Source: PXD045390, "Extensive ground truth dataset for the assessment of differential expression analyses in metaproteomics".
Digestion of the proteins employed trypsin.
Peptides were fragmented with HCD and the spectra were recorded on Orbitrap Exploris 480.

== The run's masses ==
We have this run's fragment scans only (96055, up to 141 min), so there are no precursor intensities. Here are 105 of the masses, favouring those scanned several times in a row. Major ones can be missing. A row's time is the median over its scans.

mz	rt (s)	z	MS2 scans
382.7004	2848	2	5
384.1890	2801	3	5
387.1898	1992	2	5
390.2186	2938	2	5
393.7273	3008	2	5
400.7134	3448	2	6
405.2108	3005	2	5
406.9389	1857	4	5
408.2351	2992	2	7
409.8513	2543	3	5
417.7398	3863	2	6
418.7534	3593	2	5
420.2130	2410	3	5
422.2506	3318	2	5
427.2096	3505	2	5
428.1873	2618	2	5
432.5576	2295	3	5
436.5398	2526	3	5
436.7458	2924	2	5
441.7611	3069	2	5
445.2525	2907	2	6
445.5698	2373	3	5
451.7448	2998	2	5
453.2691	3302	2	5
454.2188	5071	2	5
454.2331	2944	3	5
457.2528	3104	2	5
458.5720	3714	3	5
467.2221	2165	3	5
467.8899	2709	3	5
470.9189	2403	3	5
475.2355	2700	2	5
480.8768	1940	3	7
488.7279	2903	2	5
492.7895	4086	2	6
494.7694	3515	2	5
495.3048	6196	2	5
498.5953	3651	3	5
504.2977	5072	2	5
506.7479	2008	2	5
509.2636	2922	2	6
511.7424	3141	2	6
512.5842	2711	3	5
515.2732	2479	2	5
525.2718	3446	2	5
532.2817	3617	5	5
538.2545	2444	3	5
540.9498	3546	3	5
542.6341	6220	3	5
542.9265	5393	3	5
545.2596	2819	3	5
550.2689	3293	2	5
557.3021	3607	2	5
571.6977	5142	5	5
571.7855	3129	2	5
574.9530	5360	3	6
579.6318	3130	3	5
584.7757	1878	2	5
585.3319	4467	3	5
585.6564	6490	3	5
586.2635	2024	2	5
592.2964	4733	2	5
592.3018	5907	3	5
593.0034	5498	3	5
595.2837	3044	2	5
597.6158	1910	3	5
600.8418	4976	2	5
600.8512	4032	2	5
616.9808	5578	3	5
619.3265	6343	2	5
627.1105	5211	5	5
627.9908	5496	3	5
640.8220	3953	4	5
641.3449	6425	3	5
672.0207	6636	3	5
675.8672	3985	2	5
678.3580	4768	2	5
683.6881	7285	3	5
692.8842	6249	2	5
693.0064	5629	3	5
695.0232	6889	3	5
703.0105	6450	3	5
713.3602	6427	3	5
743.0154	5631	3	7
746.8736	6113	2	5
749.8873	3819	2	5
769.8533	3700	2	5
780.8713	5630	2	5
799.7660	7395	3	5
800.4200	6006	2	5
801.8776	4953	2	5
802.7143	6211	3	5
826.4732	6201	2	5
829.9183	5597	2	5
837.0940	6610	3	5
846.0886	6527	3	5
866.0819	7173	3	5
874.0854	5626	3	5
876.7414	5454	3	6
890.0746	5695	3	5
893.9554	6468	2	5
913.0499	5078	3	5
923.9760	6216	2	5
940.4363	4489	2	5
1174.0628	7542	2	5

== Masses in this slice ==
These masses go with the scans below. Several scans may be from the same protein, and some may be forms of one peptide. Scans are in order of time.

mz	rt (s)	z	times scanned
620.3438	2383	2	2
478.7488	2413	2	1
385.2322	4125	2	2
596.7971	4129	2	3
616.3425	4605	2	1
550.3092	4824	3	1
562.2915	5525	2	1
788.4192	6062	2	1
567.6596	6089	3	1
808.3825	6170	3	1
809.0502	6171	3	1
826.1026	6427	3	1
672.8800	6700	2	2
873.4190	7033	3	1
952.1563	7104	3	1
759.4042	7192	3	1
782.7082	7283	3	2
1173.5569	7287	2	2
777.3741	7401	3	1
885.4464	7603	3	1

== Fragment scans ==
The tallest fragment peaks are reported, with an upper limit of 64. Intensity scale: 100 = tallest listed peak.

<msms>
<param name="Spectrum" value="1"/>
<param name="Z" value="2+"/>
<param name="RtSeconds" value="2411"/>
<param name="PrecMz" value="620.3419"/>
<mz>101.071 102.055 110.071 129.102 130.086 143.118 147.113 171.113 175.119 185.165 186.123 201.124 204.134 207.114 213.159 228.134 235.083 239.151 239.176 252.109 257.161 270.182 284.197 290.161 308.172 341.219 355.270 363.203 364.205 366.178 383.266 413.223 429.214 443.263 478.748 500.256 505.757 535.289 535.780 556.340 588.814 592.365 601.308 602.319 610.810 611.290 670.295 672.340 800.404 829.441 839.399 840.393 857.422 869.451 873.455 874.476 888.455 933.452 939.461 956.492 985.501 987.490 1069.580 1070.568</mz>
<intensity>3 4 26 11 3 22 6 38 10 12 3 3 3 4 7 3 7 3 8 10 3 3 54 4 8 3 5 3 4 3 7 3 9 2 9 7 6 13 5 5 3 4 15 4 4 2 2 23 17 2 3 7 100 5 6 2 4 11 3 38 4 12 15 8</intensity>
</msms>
Identified fragments:
| m/z | ion |
|---|---|
| 175.119 | y1 |
| 413.223 | y3 |
| 500.256 | y4 |
| 601.308 | y5 |
| 672.340 | y6 |
| 800.404 | y7 |
| 857.422 | y8 |
| 429.214 | y8++ |
| 956.492 | y9 |
| 478.748 | y9++ |
| 1069.580 | y10 |
| 535.289 | y10++ |
| 171.113 | b2 |
| 284.197 | b3 |
| 383.266 | b4 |
| 840.393 | y8-NH3 |
| 939.461 | y9-NH3 |
| 143.118 | a2 |
| 355.270 | a4 |
| 185.165 | int VL-CO |
| 213.159 | int VL |
| 270.182 | int LVG |
| 101.071 | Q immonium |
| 110.071 | H immonium |
Candidate: AVLVGQATSTHR
Match probability: 99%

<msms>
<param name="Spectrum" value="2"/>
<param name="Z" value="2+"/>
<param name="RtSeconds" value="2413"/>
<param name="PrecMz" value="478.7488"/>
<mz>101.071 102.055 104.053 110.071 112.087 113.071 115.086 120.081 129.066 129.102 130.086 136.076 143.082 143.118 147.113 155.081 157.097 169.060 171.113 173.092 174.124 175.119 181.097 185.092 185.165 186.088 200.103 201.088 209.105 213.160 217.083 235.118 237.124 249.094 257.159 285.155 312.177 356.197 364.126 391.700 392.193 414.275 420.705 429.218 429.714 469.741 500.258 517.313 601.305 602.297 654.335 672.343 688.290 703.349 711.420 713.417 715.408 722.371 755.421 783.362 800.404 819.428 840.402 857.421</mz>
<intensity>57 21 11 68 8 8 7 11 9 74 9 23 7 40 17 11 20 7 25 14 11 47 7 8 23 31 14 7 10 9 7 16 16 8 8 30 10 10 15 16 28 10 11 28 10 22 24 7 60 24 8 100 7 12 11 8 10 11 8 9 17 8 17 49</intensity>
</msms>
Compared with scan 1, the neutral mass is about 283.19 Da lighter. The peaks in common include scan 1's y1, y4, y5, y6, y7, y8 and y8++.
Identified fragments:
| m/z | ion |
|---|---|
| 175.119 | y1 |
| 312.177 | y2 |
| 500.258 | y4 |
| 601.305 | y5 |
| 672.343 | y6 |
| 800.404 | y7 |
| 857.421 | y8 |
| 429.218 | y8++ |
| 157.097 | b2 |
| 285.155 | b3 |
| 356.197 | b4 |
| 654.335 | y6-H2O |
| 392.193 | y7-NH3++ |
| 840.402 | y8-NH3 |
| 420.705 | y8-NH3++ |
| 129.102 | a2 |
| 257.159 | a3 |
| 469.741 | p-H2O++ |
| 155.081 | int AT-H2O |
| 173.092 | int AT |
| 186.088 | int GQ |
| 200.103 | int QA |
| 101.071 | Q immonium |
| 110.071 | H immonium |
| 112.087 | R-NH3 immonium |
Candidate: VGQATSTHR
Match probability: 99%

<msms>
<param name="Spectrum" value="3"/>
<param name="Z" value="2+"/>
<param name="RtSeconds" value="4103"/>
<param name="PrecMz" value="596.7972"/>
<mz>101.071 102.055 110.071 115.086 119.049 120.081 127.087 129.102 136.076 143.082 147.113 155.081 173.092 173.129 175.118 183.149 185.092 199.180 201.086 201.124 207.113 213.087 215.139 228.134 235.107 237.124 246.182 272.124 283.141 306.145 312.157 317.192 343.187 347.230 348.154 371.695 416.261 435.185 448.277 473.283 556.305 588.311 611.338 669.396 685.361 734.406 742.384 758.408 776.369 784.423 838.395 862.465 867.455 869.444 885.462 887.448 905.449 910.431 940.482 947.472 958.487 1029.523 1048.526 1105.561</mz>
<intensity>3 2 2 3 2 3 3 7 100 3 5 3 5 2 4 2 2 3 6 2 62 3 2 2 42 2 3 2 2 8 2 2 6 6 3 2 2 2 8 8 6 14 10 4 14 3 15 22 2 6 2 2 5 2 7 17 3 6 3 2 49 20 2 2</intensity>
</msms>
Identified fragments:
| m/z | ion |
|---|---|
| 147.113 | y1 |
| 246.182 | y2 |
| 347.230 | y3 |
| 448.277 | y4 |
| 611.338 | y5 |
| 758.408 | y6 |
| 887.448 | y7 |
| 958.487 | y8 |
| 1029.523 | y9 |
| 235.107 | b2 |
| 306.145 | b3 |
| 435.185 | b4 |
| 129.102 | y1-H2O |
| 869.444 | y7-H2O |
| 940.482 | y8-H2O |
| 207.113 | a2 |
| 115.086 | int AA-CO |
| 143.082 | int AA |
| 173.092 | int AE-CO |
| 173.129 | int TV-CO |
| 201.086 | int AE |
| 201.124 | int TV |
| 272.124 | int AAE |
| 348.154 | int AEF |
| 102.055 | E immonium |
| 120.081 | F immonium |
| 136.076 | Y immonium |
Candidate: YAAEFYTTVK
Match probability: 99%

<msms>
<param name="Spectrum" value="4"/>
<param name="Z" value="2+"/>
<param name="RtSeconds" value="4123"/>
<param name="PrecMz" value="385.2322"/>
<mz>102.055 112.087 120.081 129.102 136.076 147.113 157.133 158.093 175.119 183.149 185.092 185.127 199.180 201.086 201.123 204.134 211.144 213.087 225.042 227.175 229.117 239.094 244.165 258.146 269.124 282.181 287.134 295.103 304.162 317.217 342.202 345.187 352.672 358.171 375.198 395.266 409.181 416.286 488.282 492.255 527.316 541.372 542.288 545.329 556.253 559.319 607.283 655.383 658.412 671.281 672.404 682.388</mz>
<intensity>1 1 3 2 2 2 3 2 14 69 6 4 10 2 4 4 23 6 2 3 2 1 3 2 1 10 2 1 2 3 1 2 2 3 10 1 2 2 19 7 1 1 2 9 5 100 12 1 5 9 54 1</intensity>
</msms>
Identified fragments:
| m/z | ion |
|---|---|
| 175.119 | y1 |
| 304.162 | y2 |
| 375.198 | y3 |
| 488.282 | y4 |
| 559.319 | y5 |
| 211.144 | b2 |
| 282.181 | b3 |
| 395.266 | b4 |
| 158.093 | y1-NH3 |
| 287.134 | y2-NH3 |
| 358.171 | y3-NH3 |
| 542.288 | y5-NH3 |
| 183.149 | a2 |
| 157.133 | int AL-CO |
| 185.127 | int AL |
| 201.086 | int AE |
| 102.055 | E immonium |
| 112.087 | R-NH3 immonium |
Candidate: IPALAER
Match probability: 25%
Alternative assignments: LPAIAER (prob. 25%); LPALAER (prob. 25%); PIALAER (prob. 5%)

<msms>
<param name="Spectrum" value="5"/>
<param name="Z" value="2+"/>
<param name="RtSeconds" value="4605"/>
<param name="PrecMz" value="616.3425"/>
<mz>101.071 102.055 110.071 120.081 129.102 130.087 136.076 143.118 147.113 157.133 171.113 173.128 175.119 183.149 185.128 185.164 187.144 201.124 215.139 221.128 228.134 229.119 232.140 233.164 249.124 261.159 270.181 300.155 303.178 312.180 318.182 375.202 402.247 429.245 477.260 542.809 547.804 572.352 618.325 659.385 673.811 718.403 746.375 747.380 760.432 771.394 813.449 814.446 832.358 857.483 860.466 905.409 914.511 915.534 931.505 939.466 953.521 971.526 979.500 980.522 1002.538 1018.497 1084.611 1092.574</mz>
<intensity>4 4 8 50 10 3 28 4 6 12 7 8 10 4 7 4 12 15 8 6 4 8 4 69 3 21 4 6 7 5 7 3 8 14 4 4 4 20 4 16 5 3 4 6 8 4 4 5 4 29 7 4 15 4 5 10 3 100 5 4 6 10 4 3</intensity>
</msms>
Identified fragments:
| m/z | ion |
|---|---|
| 175.119 | y1 |
| 232.140 | y2 |
| 303.178 | y3 |
| 402.247 | y4 |
| 572.352 | y6 |
| 659.385 | y7 |
| 760.432 | y8 |
| 857.483 | y9 |
| 429.245 | y9++ |
| 914.511 | y10 |
| 971.526 | y11 |
| 1084.611 | y12 |
| 542.809 | y12++ |
| 261.159 | b2 |
| 318.182 | b3 |
| 375.202 | b4 |
| 953.521 | y11-H2O |
| 477.260 | y11-H2O++ |
| 233.164 | a2 |
| 143.118 | int LG-CO |
| 171.113 | int LG |
| 228.134 | int LGG |
| 270.181 | int GIV |
| 120.081 | F immonium |
Candidate: FLGGPTSGIVAGR
Match probability: 99%

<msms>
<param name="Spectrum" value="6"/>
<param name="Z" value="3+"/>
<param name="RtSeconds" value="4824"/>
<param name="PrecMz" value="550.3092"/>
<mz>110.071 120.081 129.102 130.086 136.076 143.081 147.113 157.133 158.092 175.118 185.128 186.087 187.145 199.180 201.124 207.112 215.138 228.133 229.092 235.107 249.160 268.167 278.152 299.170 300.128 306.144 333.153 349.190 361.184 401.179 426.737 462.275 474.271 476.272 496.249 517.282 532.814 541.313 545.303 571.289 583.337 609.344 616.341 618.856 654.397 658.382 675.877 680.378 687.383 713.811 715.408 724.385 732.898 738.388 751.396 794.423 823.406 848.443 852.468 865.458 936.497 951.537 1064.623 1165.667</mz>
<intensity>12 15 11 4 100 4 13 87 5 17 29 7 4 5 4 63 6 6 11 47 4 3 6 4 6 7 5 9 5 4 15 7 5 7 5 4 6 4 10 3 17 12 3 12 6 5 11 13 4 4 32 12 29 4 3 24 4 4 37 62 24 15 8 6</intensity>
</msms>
Identified fragments:
| m/z | ion |
|---|---|
| 207.112 | y4++ |
| 228.133 | b2 |
| 951.537 | b9 |
| 1064.623 | b10 |
| 1165.667 | b11 |
| 687.383 | b13++ |
| 201.124 | y2-H2O |
| 680.378 | y7-H2O |
| 110.071 | H immonium |
Candidate: VQPGM(+15.99)PVIILTAHGSI
Match probability: 30%

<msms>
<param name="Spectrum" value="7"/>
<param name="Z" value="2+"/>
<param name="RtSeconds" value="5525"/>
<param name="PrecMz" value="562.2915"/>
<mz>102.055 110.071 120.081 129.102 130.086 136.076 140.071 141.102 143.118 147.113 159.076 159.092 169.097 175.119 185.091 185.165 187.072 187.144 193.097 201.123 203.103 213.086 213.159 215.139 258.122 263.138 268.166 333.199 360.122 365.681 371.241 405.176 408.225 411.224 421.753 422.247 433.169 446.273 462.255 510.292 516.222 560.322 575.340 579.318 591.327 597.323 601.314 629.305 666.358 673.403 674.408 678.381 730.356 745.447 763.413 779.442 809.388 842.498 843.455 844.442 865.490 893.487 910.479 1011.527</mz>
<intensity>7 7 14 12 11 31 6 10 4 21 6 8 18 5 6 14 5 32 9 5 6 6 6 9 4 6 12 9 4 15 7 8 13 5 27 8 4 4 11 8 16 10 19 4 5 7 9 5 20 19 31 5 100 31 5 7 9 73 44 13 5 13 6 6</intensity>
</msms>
Identified fragments:
| m/z | ion |
|---|---|
| 147.113 | y1 |
| 333.199 | y2 |
| 446.273 | y3 |
| 560.322 | y4 |
| 673.403 | y5 |
| 893.487 | y7 |
| 129.102 | y1-H2O |
| 130.086 | y1-NH3 |
| 213.086 | b2-H2O |
| 433.169 | b4-H2O |
| 102.055 | a1 |
| 203.103 | a2 |
| 136.076 | Y immonium |
| 159.092 | W immonium |
Candidate: ETGYLNLWK
Match probability: 99%
Probably co-isolated: TIRPM(+15.99)DLPAVIESVK (3+), giving b2 215.139, b3 371.241, y4 462.255, y5 575.340, y6 674.408, b6 730.356, y7 745.447, y8 842.498, b9 1011.527

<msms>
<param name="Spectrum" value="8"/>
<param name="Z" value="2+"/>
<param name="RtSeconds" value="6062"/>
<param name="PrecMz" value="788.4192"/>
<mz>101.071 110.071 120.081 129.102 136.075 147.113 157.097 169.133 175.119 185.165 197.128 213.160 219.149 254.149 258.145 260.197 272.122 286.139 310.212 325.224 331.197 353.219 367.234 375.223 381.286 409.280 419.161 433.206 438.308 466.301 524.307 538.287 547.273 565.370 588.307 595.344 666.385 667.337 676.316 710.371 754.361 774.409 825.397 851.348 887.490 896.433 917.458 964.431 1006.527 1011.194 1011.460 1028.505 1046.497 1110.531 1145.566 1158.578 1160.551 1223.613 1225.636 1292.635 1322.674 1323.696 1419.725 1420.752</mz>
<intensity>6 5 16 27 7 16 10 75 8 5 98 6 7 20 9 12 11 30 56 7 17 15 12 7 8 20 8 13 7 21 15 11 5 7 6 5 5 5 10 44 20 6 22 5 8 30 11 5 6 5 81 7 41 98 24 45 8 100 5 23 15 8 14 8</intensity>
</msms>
Identified fragments:
| m/z | ion |
|---|---|
| 147.113 | y1 |
| 260.197 | y2 |
| 375.223 | y3 |
| 538.287 | y4 |
| 754.361 | y6 |
| 825.397 | y7 |
| 896.433 | y8 |
| 1011.460 | y9 |
| 1110.531 | y10 |
| 1223.613 | y11 |
| 1322.674 | y12 |
| 1419.725 | y13 |
| 710.371 | y13++ |
| 157.097 | b2 |
| 254.149 | b3 |
| 353.219 | b4 |
| 466.301 | b5 |
| 565.370 | b6 |
| 129.102 | a2 |
| 325.224 | a4 |
| 438.308 | a5 |
| 169.133 | int VP-CO |
| 185.165 | int VI-CO |
| 197.128 | int VP |
| 213.160 | int VI |
| 286.139 | int VDA |
| 310.212 | int PVI |
| 409.280 | int VPVI |
| 524.307 | int PVIVD |
| 595.344 | int PVIVDA |
| 136.075 | Y immonium |
Candidate: GVPVIVDAASEYDLK
Match probability: 99%

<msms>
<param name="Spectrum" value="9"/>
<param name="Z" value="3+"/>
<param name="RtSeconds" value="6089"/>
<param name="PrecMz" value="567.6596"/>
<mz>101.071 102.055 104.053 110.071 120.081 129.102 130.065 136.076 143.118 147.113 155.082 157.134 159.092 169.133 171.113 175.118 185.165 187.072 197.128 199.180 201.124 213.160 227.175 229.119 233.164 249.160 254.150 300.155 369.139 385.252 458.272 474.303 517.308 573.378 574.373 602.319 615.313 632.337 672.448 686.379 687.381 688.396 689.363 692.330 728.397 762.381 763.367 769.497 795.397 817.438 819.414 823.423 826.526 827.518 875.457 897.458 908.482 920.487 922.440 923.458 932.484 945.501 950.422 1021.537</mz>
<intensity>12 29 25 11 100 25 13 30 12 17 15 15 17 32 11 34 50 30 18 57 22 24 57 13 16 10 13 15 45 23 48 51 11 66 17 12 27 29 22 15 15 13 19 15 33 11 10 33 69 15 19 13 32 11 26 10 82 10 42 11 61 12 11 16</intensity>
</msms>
Identified fragments:
| m/z | ion |
|---|---|
| 175.118 | y1 |
| 474.303 | y4 |
| 573.378 | y5 |
| 672.448 | y6 |
| 769.497 | y7 |
| 385.252 | y7++ |
| 826.526 | y8 |
| 201.124 | b2 |
| 615.313 | b5 |
| 728.397 | b6 |
| 875.457 | b7 |
| 932.484 | b8 |
| 254.150 | int GPV |
| 102.055 | E immonium |
| 120.081 | F immonium |
Candidate: ISREEIFGPVVSVIR
Match probability: 99%
Probably co-isolated: LLLYDALSAR (2+), giving b2 227.175, y5 517.308, y6 632.337, y7 795.397, y8 908.482

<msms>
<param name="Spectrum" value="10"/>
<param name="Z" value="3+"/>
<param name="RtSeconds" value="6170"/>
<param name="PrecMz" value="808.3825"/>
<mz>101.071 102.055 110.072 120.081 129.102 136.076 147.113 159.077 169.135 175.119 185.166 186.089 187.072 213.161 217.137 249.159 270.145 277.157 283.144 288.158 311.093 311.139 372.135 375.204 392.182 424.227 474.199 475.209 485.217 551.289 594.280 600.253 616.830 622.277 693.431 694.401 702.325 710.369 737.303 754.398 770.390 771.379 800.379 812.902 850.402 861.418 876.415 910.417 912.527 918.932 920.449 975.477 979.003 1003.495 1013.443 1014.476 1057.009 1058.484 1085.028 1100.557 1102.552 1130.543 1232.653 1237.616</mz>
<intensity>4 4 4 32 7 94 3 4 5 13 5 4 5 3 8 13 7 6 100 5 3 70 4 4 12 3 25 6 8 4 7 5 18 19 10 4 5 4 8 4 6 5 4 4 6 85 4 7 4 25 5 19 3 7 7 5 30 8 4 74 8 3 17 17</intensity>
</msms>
Identified fragments:
| m/z | ion |
|---|---|
| 175.119 | y1 |
| 375.204 | y3 |
| 1003.495 | y9 |
| 1100.557 | y10 |
| 1237.616 | y11 |
| 812.902 | y14++ |
| 861.418 | y15++ |
| 918.932 | y16++ |
| 975.477 | y17++ |
| 1057.009 | y18++ |
| 1130.543 | y19++ |
| 311.139 | b2 |
| 474.199 | b3 |
| 702.325 | b5 |
| 910.417 | y16-NH3++ |
| 283.144 | a2 |
| 159.077 | int GE-CO |
| 185.166 | int IV-CO |
| 187.072 | int GE |
| 213.161 | int IV |
| 249.159 | int YL-CO |
| 277.157 | int YL |
| 372.135 | int PC(+57.02)N |
| 392.182 | int YLD |
| 424.227 | int FYL |
| 485.217 | int PC(+57.02)NL |
| 622.277 | int PC(+57.02)NLH |
| 102.055 | E immonium |
| 110.072 | H immonium |
| 120.081 | F immonium |
| 136.076 | Y immonium |
Candidate: YFYLDPC(+57.02)NLHPGEETIVAER
Match probability: 99%

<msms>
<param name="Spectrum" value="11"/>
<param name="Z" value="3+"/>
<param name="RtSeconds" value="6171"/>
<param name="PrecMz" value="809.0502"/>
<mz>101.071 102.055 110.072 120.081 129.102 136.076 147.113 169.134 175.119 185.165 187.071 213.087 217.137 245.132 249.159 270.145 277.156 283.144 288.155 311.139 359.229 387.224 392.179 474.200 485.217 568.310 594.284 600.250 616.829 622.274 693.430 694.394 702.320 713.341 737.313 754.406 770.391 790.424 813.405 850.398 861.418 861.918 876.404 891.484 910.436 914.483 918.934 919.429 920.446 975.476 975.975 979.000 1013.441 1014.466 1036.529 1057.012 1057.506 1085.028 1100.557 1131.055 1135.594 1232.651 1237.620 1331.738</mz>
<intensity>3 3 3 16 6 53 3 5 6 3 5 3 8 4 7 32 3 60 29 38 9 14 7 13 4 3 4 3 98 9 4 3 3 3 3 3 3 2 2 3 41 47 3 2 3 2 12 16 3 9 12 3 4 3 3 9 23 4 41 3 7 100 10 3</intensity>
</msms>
Identified fragments:
| m/z | ion |
|---|---|
| 175.119 | y1 |
| 1100.557 | y10 |
| 1237.620 | y11 |
| 861.418 | y15++ |
| 918.934 | y16++ |
| 975.476 | y17++ |
| 1057.012 | y18++ |
| 311.139 | b2 |
| 474.200 | b3 |
| 702.320 | b5 |
| 283.144 | a2 |
| 392.179 | int YLD |
| 485.217 | int PC(+57.02)NL |
| 622.274 | int PC(+57.02)NLH |
| 102.055 | E immonium |
| 110.072 | H immonium |
| 120.081 | F immonium |
| 136.076 | Y immonium |
| 861.918 | y15++ isotope |
| 919.429 | y16++ isotope |
| 975.975 | y17++ isotope |
| 1057.506 | y18++ isotope |
Candidate: YFYLDPC(+57.02)NLHPGEETIVAER picked at isotope +2
Match probability: 85%

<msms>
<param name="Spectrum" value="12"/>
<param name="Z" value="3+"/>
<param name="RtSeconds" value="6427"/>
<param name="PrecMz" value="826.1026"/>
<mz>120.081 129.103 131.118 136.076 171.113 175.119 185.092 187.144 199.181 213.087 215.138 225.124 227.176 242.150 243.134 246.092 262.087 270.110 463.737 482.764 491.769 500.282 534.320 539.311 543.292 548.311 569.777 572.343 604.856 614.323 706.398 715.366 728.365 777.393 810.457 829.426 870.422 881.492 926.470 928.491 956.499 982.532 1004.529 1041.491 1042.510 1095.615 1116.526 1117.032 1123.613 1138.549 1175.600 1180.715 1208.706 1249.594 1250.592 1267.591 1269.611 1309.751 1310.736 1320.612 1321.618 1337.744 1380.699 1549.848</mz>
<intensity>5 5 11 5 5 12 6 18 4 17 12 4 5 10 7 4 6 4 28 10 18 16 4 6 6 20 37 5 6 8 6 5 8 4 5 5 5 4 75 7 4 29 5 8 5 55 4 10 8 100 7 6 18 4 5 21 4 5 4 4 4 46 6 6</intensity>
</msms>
Identified fragments:
| m/z | ion |
|---|---|
| 175.119 | y1 |
| 500.282 | y4 |
| 614.323 | y5 |
| 728.365 | y6 |
| 829.426 | y7 |
| 926.470 | y8 |
| 463.737 | y8++ |
| 1041.491 | y9 |
| 1138.549 | y10 |
| 569.777 | y10++ |
| 1267.591 | y11 |
| 1380.699 | y12 |
| 215.138 | b2 |
| 543.292 | b5 |
| 810.457 | b8 |
| 982.532 | b10 |
| 491.769 | b10++ |
| 1095.615 | b11 |
| 548.311 | b11++ |
| 1208.706 | b12 |
| 604.856 | b12++ |
| 1337.744 | b13 |
| 1549.848 | b15 |
| 1249.594 | y11-H2O |
| 482.764 | b10-H2O++ |
| 539.311 | b11-H2O++ |
| 187.144 | a2 |
| 1309.751 | a13 |
| 171.113 | int GL |
| 185.092 | int PD-CO |
| 199.181 | int LI-CO |
| 213.087 | int PD |
| 225.124 | int IE-H2O |
| 227.176 | int LI |
| 243.134 | int IE |
| 1250.592 | y11-H2O isotope |
Candidate: TLDGRPGLTALIEPDPTNNPLDR picked at isotope +1
Match probability: 99%

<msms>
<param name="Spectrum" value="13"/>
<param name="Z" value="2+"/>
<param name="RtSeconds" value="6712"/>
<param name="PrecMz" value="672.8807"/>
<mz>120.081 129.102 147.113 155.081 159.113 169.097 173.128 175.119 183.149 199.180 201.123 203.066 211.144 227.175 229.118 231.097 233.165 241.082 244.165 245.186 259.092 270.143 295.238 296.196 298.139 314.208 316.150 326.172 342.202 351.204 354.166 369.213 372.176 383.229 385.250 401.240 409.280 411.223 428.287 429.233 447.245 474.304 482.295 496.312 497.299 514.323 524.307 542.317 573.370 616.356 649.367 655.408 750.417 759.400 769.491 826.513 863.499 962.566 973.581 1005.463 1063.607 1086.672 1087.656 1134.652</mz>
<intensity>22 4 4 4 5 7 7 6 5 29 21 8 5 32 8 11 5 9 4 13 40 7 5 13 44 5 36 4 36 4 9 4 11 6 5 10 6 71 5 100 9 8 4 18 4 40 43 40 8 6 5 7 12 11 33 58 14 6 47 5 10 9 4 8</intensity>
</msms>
Compared with scan 9, the neutral mass is about 356.21 Da lighter. The peaks in common include scan 9's y1, y4, y5, y7, y7++ and y8.
Identified fragments:
| m/z | ion |
|---|---|
| 175.119 | y1 |
| 474.304 | y4 |
| 573.370 | y5 |
| 769.491 | y7 |
| 385.250 | y7++ |
| 826.513 | y8 |
| 973.581 | y9 |
| 1086.672 | y10 |
| 259.092 | b2 |
| 372.176 | b3 |
| 655.408 | y6-NH3 |
| 241.082 | b2-H2O |
| 354.166 | b3-H2O |
| 231.097 | a2 |
| 296.196 | int PVV |
| 120.081 | F immonium |
Candidate: EEIFGPVVSVIR
Match probability: 99%
Probably co-isolated: IPATVITGFLGAGK (2+), giving y1 147.113, b2 211.144, b4 383.229, b5 482.295, y7 649.367, y8 750.417, y9 863.499, y10 962.566, y11 1063.607, y12 1134.652

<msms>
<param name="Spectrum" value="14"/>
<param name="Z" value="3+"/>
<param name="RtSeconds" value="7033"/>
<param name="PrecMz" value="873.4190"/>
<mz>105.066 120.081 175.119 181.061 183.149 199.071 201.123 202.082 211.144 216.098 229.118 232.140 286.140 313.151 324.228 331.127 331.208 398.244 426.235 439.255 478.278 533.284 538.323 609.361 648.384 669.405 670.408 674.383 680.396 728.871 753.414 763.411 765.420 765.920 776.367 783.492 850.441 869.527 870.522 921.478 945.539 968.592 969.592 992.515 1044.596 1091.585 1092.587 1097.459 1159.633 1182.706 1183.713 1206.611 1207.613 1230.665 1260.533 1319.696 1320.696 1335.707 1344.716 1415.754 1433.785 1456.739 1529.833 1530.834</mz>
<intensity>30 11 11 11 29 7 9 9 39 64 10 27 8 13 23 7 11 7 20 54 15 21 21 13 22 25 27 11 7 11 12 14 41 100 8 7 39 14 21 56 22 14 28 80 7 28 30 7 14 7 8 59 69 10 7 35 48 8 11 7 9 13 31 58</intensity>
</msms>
Identified fragments:
| m/z | ion |
|---|---|
| 175.119 | y1 |
| 232.140 | y2 |
| 533.284 | y5 |
| 1456.739 | y14 |
| 728.871 | y14++ |
| 202.082 | b2 |
| 331.127 | b3 |
| 120.081 | F immonium |
Candidate: NSEAGMVM(+15.99)VNLPTAGVDFHVPFGGR
Match probability: 30%
Alternative assignments: NSEAGM(+15.99)VMVNLPTAGVDFHVPFGGR (prob. 30%)
Localization is not certain.

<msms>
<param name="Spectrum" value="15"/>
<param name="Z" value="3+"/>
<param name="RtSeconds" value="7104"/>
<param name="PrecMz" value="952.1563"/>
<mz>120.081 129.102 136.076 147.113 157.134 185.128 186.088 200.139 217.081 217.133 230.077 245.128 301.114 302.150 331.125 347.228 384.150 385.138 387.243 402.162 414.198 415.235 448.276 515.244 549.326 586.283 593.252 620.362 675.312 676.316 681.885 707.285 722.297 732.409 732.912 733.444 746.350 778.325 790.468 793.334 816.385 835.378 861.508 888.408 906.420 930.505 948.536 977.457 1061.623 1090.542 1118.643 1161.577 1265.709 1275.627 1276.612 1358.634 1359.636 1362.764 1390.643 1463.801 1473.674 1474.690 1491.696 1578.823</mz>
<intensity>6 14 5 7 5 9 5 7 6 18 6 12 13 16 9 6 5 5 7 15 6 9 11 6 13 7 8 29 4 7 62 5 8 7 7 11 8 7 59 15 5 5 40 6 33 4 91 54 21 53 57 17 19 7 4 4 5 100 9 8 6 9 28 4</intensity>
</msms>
Identified fragments:
| m/z | ion |
|---|---|
| 147.113 | y1 |
| 347.228 | y3 |
| 448.276 | y4 |
| 549.326 | y5 |
| 620.362 | y6 |
| 733.444 | y7 |
| 790.468 | y8 |
| 861.508 | y9 |
| 948.536 | y10 |
| 1061.623 | y11 |
| 1118.643 | y12 |
| 1265.709 | y13 |
| 1362.764 | y14 |
| 681.885 | y14++ |
| 1463.801 | y15 |
| 732.409 | y15++ |
| 1578.823 | y16 |
| 200.139 | b2 |
| 593.252 | b5 |
| 722.297 | b6 |
| 793.334 | b7 |
| 906.420 | b8 |
| 977.457 | b9 |
| 1090.542 | b10 |
| 1161.577 | b11 |
| 1275.627 | b12 |
| 1390.643 | b13 |
| 1491.696 | b14 |
| 746.350 | b14++ |
| 129.102 | y1-H2O |
| 888.408 | b8-H2O |
| 1473.674 | b14-H2O |
| 157.134 | int AL-CO |
| 185.128 | int AL |
| 186.088 | int AN |
| 217.081 | int DT |
| 217.133 | int PF-CO |
| 230.077 | int ND |
| 245.128 | int PF |
| 301.114 | int AND |
| 302.150 | int PFG |
| 331.125 | int NDT |
| 402.162 | int ANDT |
| 414.198 | int IAND |
| 415.235 | int PFGL |
| 120.081 | F immonium |
| 136.076 | Y immonium |
| 732.912 | y15++ isotope |
Candidate: AKDYDEALAIANDTPFGLSAGIATTSLK picked at isotope +1
Match probability: 99%

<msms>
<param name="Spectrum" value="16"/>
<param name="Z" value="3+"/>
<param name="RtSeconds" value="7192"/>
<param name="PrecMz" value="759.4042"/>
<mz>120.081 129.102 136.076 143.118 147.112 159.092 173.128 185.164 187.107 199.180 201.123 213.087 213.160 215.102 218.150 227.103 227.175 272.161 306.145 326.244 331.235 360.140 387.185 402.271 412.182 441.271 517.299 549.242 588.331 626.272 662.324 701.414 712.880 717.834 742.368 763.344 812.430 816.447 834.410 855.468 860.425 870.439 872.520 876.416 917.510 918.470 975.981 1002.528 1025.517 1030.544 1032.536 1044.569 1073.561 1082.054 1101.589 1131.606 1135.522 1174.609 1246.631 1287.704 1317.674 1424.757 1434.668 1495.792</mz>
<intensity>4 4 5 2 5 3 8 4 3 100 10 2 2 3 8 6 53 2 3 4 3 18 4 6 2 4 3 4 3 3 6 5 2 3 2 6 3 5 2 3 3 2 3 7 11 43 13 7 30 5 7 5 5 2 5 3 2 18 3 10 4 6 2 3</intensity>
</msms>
Identified fragments:
| m/z | ion |
|---|---|
| 147.112 | y1 |
| 218.150 | y2 |
| 331.235 | y3 |
| 402.271 | y4 |
| 517.299 | y5 |
| 588.331 | y6 |
| 701.414 | y7 |
| 816.447 | y8 |
| 1002.528 | y9 |
| 1073.561 | y10 |
| 1174.609 | y11 |
| 1287.704 | y12 |
| 1424.757 | y13 |
| 712.880 | y13++ |
| 1495.792 | y14 |
| 812.430 | y15++ |
| 918.470 | y17++ |
| 975.981 | y18++ |
| 1025.517 | y19++ |
| 1082.054 | y20++ |
| 227.175 | b2 |
| 326.244 | b3 |
| 441.271 | b4 |
| 129.102 | y1-H2O |
| 201.123 | y2-NH3 |
| 199.180 | a2 |
| 185.164 | int IV-CO |
| 187.107 | int VD-CO |
| 213.087 | int DP |
| 213.160 | int IV |
| 215.102 | int VD |
| 412.182 | int PDQA |
| 549.242 | int PDQAH |
| 662.324 | int PDQAHI |
| 159.092 | W immonium |
Candidate: LIVDPDQAHITAWDLADALAK
Match probability: 99%

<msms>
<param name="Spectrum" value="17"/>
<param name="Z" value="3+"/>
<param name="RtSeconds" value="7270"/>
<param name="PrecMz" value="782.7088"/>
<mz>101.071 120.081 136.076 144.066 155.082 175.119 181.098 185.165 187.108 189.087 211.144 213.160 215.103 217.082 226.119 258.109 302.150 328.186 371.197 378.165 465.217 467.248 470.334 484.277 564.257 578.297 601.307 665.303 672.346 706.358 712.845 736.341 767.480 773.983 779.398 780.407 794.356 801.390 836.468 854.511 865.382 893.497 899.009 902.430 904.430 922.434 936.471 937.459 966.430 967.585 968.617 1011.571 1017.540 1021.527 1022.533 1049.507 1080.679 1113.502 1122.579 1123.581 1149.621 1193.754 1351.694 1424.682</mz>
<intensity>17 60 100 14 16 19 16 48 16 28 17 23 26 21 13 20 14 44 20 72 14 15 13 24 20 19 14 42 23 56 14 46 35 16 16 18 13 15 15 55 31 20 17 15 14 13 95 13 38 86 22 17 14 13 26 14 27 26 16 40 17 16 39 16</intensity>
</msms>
Identified fragments:
| m/z | ion |
|---|---|
| 175.119 | y1 |
| 564.257 | y4 |
| 665.303 | y5 |
| 736.341 | y6 |
| 865.382 | y7 |
| 966.430 | y8 |
| 1113.502 | y9 |
| 1424.682 | y12 |
| 712.845 | y12++ |
| 217.082 | b2 |
| 922.434 | b8 |
| 601.307 | y5-CH4SO |
| 672.346 | y6-CH4SO |
| 801.390 | y7-CH4SO |
| 902.430 | y8-CH4SO |
| 1049.507 | y9-CH4SO |
| 189.087 | a2 |
| 302.150 | int PGF |
| 378.165 | int FTE |
| 578.297 | int PGFYL |
| 706.358 | int PGFYLQ |
| 101.071 | Q immonium |
| 120.081 | F immonium |
| 136.076 | Y immonium |
Candidate: DTPGFYLQPTLFTEATNQM(+15.99)R
Match probability: 99%

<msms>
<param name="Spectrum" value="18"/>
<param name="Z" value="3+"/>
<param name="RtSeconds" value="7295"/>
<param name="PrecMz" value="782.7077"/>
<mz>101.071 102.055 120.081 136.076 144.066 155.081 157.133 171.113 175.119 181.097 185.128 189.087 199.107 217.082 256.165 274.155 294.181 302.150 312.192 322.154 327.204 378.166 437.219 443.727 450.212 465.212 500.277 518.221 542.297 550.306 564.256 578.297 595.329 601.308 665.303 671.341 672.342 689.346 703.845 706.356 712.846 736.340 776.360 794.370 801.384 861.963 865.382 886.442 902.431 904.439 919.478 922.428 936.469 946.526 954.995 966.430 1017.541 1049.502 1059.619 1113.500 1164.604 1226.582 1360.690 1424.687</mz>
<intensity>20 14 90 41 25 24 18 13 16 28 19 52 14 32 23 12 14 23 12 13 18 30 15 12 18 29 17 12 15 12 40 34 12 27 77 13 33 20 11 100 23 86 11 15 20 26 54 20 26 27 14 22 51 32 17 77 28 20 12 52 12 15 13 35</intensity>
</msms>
The same precursor as scan 17 and at about the same time. The peaks in common include that scan's y4, y5, y6, y7, y8, y9, y12 and y12++.
Identified fragments:
| m/z | ion |
|---|---|
| 175.119 | y1 |
| 322.154 | y2 |
| 450.212 | y3 |
| 564.256 | y4 |
| 665.303 | y5 |
| 736.340 | y6 |
| 865.382 | y7 |
| 966.430 | y8 |
| 1113.500 | y9 |
| 1226.582 | y10 |
| 1424.687 | y12 |
| 712.846 | y12++ |
| 217.082 | b2 |
| 518.221 | b5 |
| 794.370 | b7 |
| 922.428 | b8 |
| 601.308 | y5-CH4SO |
| 672.342 | y6-CH4SO |
| 801.384 | y7-CH4SO |
| 902.431 | y8-CH4SO |
| 1049.502 | y9-CH4SO |
| 1360.690 | y12-CH4SO |
| 703.845 | y12-H2O++ |
| 776.360 | b7-H2O |
| 189.087 | a2 |
| 155.081 | int PG |
| 171.113 | int TP-CO |
| 181.097 | int TP-H2O |
| 199.107 | int TP |
| 294.181 | int PTL-H2O |
| 302.150 | int PGF |
| 312.192 | int PTL |
| 378.166 | int FTE |
| 465.212 | int PGFY |
| 578.297 | int PGFYL |
| 689.346 | int PTLFTE |
| 706.356 | int PGFYLQ |
| 101.071 | Q immonium |
| 102.055 | E immonium |
| 120.081 | F immonium |
| 136.076 | Y immonium |
Candidate: DTPGFYLQPTLFTEATNQM(+15.99)R
Match probability: 99%

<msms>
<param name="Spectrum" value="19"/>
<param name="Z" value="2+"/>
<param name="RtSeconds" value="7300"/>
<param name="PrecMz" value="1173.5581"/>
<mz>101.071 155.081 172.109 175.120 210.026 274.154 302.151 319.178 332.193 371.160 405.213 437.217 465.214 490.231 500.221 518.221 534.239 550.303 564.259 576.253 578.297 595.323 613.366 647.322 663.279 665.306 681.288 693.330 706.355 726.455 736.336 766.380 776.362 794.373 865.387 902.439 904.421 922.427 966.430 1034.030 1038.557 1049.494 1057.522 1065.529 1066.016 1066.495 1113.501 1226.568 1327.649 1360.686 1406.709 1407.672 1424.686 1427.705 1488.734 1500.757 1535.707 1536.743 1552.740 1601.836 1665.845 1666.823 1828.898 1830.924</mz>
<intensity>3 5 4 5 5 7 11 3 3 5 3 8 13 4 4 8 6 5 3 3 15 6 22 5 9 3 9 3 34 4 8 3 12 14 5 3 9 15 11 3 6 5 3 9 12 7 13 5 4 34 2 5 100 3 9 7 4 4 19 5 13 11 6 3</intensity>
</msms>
Same neutral mass as scan 18, in a different charge state and at about the same time. Recurring here: scan 18's y4, y5, y6, y7, y8, y9, y10 and y12.
Identified fragments:
| m/z | ion |
|---|---|
| 175.120 | y1 |
| 564.259 | y4 |
| 665.306 | y5 |
| 736.336 | y6 |
| 865.387 | y7 |
| 966.430 | y8 |
| 1113.501 | y9 |
| 1226.568 | y10 |
| 1327.649 | y11 |
| 1424.686 | y12 |
| 1552.740 | y13 |
| 1665.845 | y14 |
| 1828.898 | y15 |
| 1065.529 | y18++ |
| 371.160 | b4 |
| 518.221 | b5 |
| 681.288 | b6 |
| 794.373 | b7 |
| 922.427 | b8 |
| 902.439 | y8-CH4SO |
| 1360.686 | y12-CH4SO |
| 1407.672 | y12-NH3 |
| 1535.707 | y13-NH3 |
| 1601.836 | y14-CH4SO |
| 500.221 | b5-H2O |
| 663.279 | b6-H2O |
| 776.362 | b7-H2O |
| 904.421 | b8-H2O |
| 490.231 | a5 |
| 766.380 | a7 |
| 155.081 | int PG |
| 302.151 | int PGF |
| 405.213 | int YLQ |
| 465.214 | int PGFY |
| 578.297 | int PGFYL |
| 706.355 | int PGFYLQ |
| 101.071 | Q immonium |
Candidate: DTPGFYLQPTLFTEATNQM(+15.99)R
Match probability: 99%

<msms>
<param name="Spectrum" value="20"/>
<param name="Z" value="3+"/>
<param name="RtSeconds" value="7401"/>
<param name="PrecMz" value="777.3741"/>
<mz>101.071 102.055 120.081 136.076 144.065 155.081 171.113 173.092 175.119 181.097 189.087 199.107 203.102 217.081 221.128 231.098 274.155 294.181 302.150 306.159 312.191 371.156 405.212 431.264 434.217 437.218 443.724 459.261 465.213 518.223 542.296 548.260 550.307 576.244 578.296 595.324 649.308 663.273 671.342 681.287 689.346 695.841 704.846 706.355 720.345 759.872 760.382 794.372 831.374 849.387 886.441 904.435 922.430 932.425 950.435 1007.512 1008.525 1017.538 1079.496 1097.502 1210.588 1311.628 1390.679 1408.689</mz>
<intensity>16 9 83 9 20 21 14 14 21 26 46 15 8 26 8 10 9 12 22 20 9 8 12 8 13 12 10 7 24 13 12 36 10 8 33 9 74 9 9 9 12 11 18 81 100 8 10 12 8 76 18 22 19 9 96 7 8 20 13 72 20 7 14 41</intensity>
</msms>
Compared with scan 18, the neutral mass is about 16.00 Da lighter. Shared peaks include scan 18's b2, b5, b7, b8 and y1. Moved by the same mass: scan 18's y2 to 306.159, y3 to 434.217, y4 to 548.260, y5 to 649.308, y6 to 720.345.
Identified fragments:
| m/z | ion |
|---|---|
| 175.119 | y1 |
| 306.159 | y2 |
| 434.217 | y3 |
| 548.260 | y4 |
| 649.308 | y5 |
| 720.345 | y6 |
| 849.387 | y7 |
| 950.435 | y8 |
| 1097.502 | y9 |
| 1210.588 | y10 |
| 1311.628 | y11 |
| 1408.689 | y12 |
| 704.846 | y12++ |
| 217.081 | b2 |
| 371.156 | b4 |
| 518.223 | b5 |
| 681.287 | b6 |
| 794.372 | b7 |
| 922.430 | b8 |
| 831.374 | y7-H2O |
| 932.425 | y8-H2O |
| 1079.496 | y9-H2O |
| 1390.679 | y12-H2O |
| 695.841 | y12-H2O++ |
| 759.872 | y13-H2O++ |
| 663.273 | b6-H2O |
| 189.087 | a2 |
| 155.081 | int PG |
| 171.113 | int TP-CO |
| 173.092 | int AT |
| 181.097 | int TP-H2O |
| 199.107 | int TP |
| 203.102 | int TE-CO |
| 231.098 | int TE |
| 294.181 | int PTL-H2O |
| 302.150 | int PGF |
| 312.191 | int PTL |
| 405.212 | int YLQ |
| 459.261 | int PTLF |
| 465.213 | int PGFY |
| 578.296 | int PGFYL |
| 689.346 | int PTLFTE |
| 706.355 | int PGFYLQ |
| 101.071 | Q immonium |
| 102.055 | E immonium |
| 120.081 | F immonium |
| 136.076 | Y immonium |
Candidate: DTPGFYLQPTLFTEATNQMR
Match probability: 99%

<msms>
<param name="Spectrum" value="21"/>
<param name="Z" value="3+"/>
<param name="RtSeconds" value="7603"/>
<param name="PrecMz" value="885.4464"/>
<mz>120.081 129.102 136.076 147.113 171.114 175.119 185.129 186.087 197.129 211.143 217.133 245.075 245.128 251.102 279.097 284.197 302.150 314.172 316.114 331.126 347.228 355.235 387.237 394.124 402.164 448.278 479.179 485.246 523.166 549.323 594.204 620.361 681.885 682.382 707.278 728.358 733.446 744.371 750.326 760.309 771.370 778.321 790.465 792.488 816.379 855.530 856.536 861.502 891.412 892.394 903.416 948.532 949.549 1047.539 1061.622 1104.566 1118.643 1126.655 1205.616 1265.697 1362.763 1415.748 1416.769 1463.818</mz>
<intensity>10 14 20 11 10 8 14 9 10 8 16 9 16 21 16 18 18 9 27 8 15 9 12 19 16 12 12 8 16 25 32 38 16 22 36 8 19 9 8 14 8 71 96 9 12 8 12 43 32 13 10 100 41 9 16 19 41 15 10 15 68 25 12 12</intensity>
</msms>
Identified fragments:
| m/z | ion |
|---|---|
| 147.113 | y1 |
| 347.228 | y3 |
| 448.278 | y4 |
| 549.323 | y5 |
| 620.361 | y6 |
| 733.446 | y7 |
| 790.465 | y8 |
| 861.502 | y9 |
| 948.532 | y10 |
| 1061.622 | y11 |
| 1118.643 | y12 |
| 1265.697 | y13 |
| 1362.763 | y14 |
| 681.885 | y14++ |
| 1463.818 | y15 |
| 279.097 | b2 |
| 394.124 | b3 |
| 523.166 | b4 |
| 594.204 | b5 |
| 778.321 | b7 |
| 891.412 | b8 |
| 129.102 | y1-H2O |
| 760.309 | b7-H2O |
| 251.102 | a2 |
| 750.326 | a7 |
| 171.114 | int GL |
| 185.129 | int AL |
| 186.087 | int AN |
| 217.133 | int PF-CO |
| 245.075 | int DE |
| 245.128 | int PF |
| 302.150 | int PFG |
| 314.172 | int EAL |
| 316.114 | int DEA |
| 331.126 | int NDT |
| 402.164 | int ANDT |
| 479.179 | int YDEA |
| 120.081 | F immonium |
| 136.076 | Y immonium |
| 682.382 | y14++ isotope |
Candidate: DYDEALAIANDTPFGLSAGIATTSLK
Match probability: 99%

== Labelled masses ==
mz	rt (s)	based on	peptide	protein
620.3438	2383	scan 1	AVLVGQATSTHR	Aminotransferase class V-fold PLP-dependent enzyme (Q1M5S8)
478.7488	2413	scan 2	VGQATSTHR	Aminotransferase class V-fold PLP-dependent enzyme (Q1M5S8)
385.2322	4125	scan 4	IPALAER (only a guess)	qseF, if the peptide is right
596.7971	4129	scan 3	YAAEFYTTVK	Aldehyde dehydrogenase (Q1MD75)
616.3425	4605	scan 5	FLGGPTSGIVAGR	Aminotransferase class V-fold PLP-dependent enzyme (Q1M5S8)
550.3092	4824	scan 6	VQPGM(+15.99)PVIILTAHGSI (only a guess)	qseF, if the peptide is right
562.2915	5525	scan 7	ETGYLNLWK	Aminotransferase class V-fold PLP-dependent enzyme (Q1M5S8)
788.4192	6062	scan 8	GVPVIVDAASEYDLK	Aminotransferase class V-fold PLP-dependent enzyme (Q1M5S8)
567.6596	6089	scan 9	ISREEIFGPVVSVIR	Aldehyde dehydrogenase (Q1MD75)
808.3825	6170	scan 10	YFYLDPC(+57.02)NLHPGEETIVAER	Aminotransferase class V-fold PLP-dependent enzyme (Q1M5S8)
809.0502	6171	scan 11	YFYLDPC(+57.02)NLHPGEETIVAER picked at isotope +2	Aminotransferase class V-fold PLP-dependent enzyme (Q1M5S8)
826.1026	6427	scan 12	TLDGRPGLTALIEPDPTNNPLDR picked at isotope +1	Aminotransferase class V-fold PLP-dependent enzyme (Q1M5S8)
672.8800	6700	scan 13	EEIFGPVVSVIR	Aldehyde dehydrogenase (Q1MD75)
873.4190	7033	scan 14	NSEAGMVM(+15.99)VNLPTAGVDFHVPFGGR (only a guess)	Aldehyde dehydrogenase (Q1MD75), if the peptide is right
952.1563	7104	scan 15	AKDYDEALAIANDTPFGLSAGIATTSLK picked at isotope +1	Aldehyde dehydrogenase (Q1MD75)
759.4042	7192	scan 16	LIVDPDQAHITAWDLADALAK	Aminotransferase class V-fold PLP-dependent enzyme (Q1M5S8)
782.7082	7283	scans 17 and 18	DTPGFYLQPTLFTEATNQM(+15.99)R	Aldehyde dehydrogenase (Q1MD75)
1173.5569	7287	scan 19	DTPGFYLQPTLFTEATNQM(+15.99)R	Aldehyde dehydrogenase (Q1MD75)
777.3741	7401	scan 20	DTPGFYLQPTLFTEATNQMR	Aldehyde dehydrogenase (Q1MD75)
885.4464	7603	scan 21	DYDEALAIANDTPFGLSAGIATTSLK	Aldehyde dehydrogenase (Q1MD75)

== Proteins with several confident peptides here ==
- Scans 1, 2, 5, 7, 8, 10, 11, 12 and 16: 8 peptides of Aminotransferase class V-fold PLP-dependent enzyme (pRL110458, Q1M5S8, Rhizobium johnstonii). These scans cover residues 131-142, 183-197, 214-226, 273-281, 283-305, 308-328 and 344-363 of its 398 residues.
- Scans 3, 9, 13, 15, 17, 18, 19, 20 and 21: 6 peptides of Aldehyde dehydrogenase (RL3613, Q1MD75, Rhizobium johnstonii). These scans cover residues 355-417 and 462-471 of its 477 residues. Scan 14 may belong here too.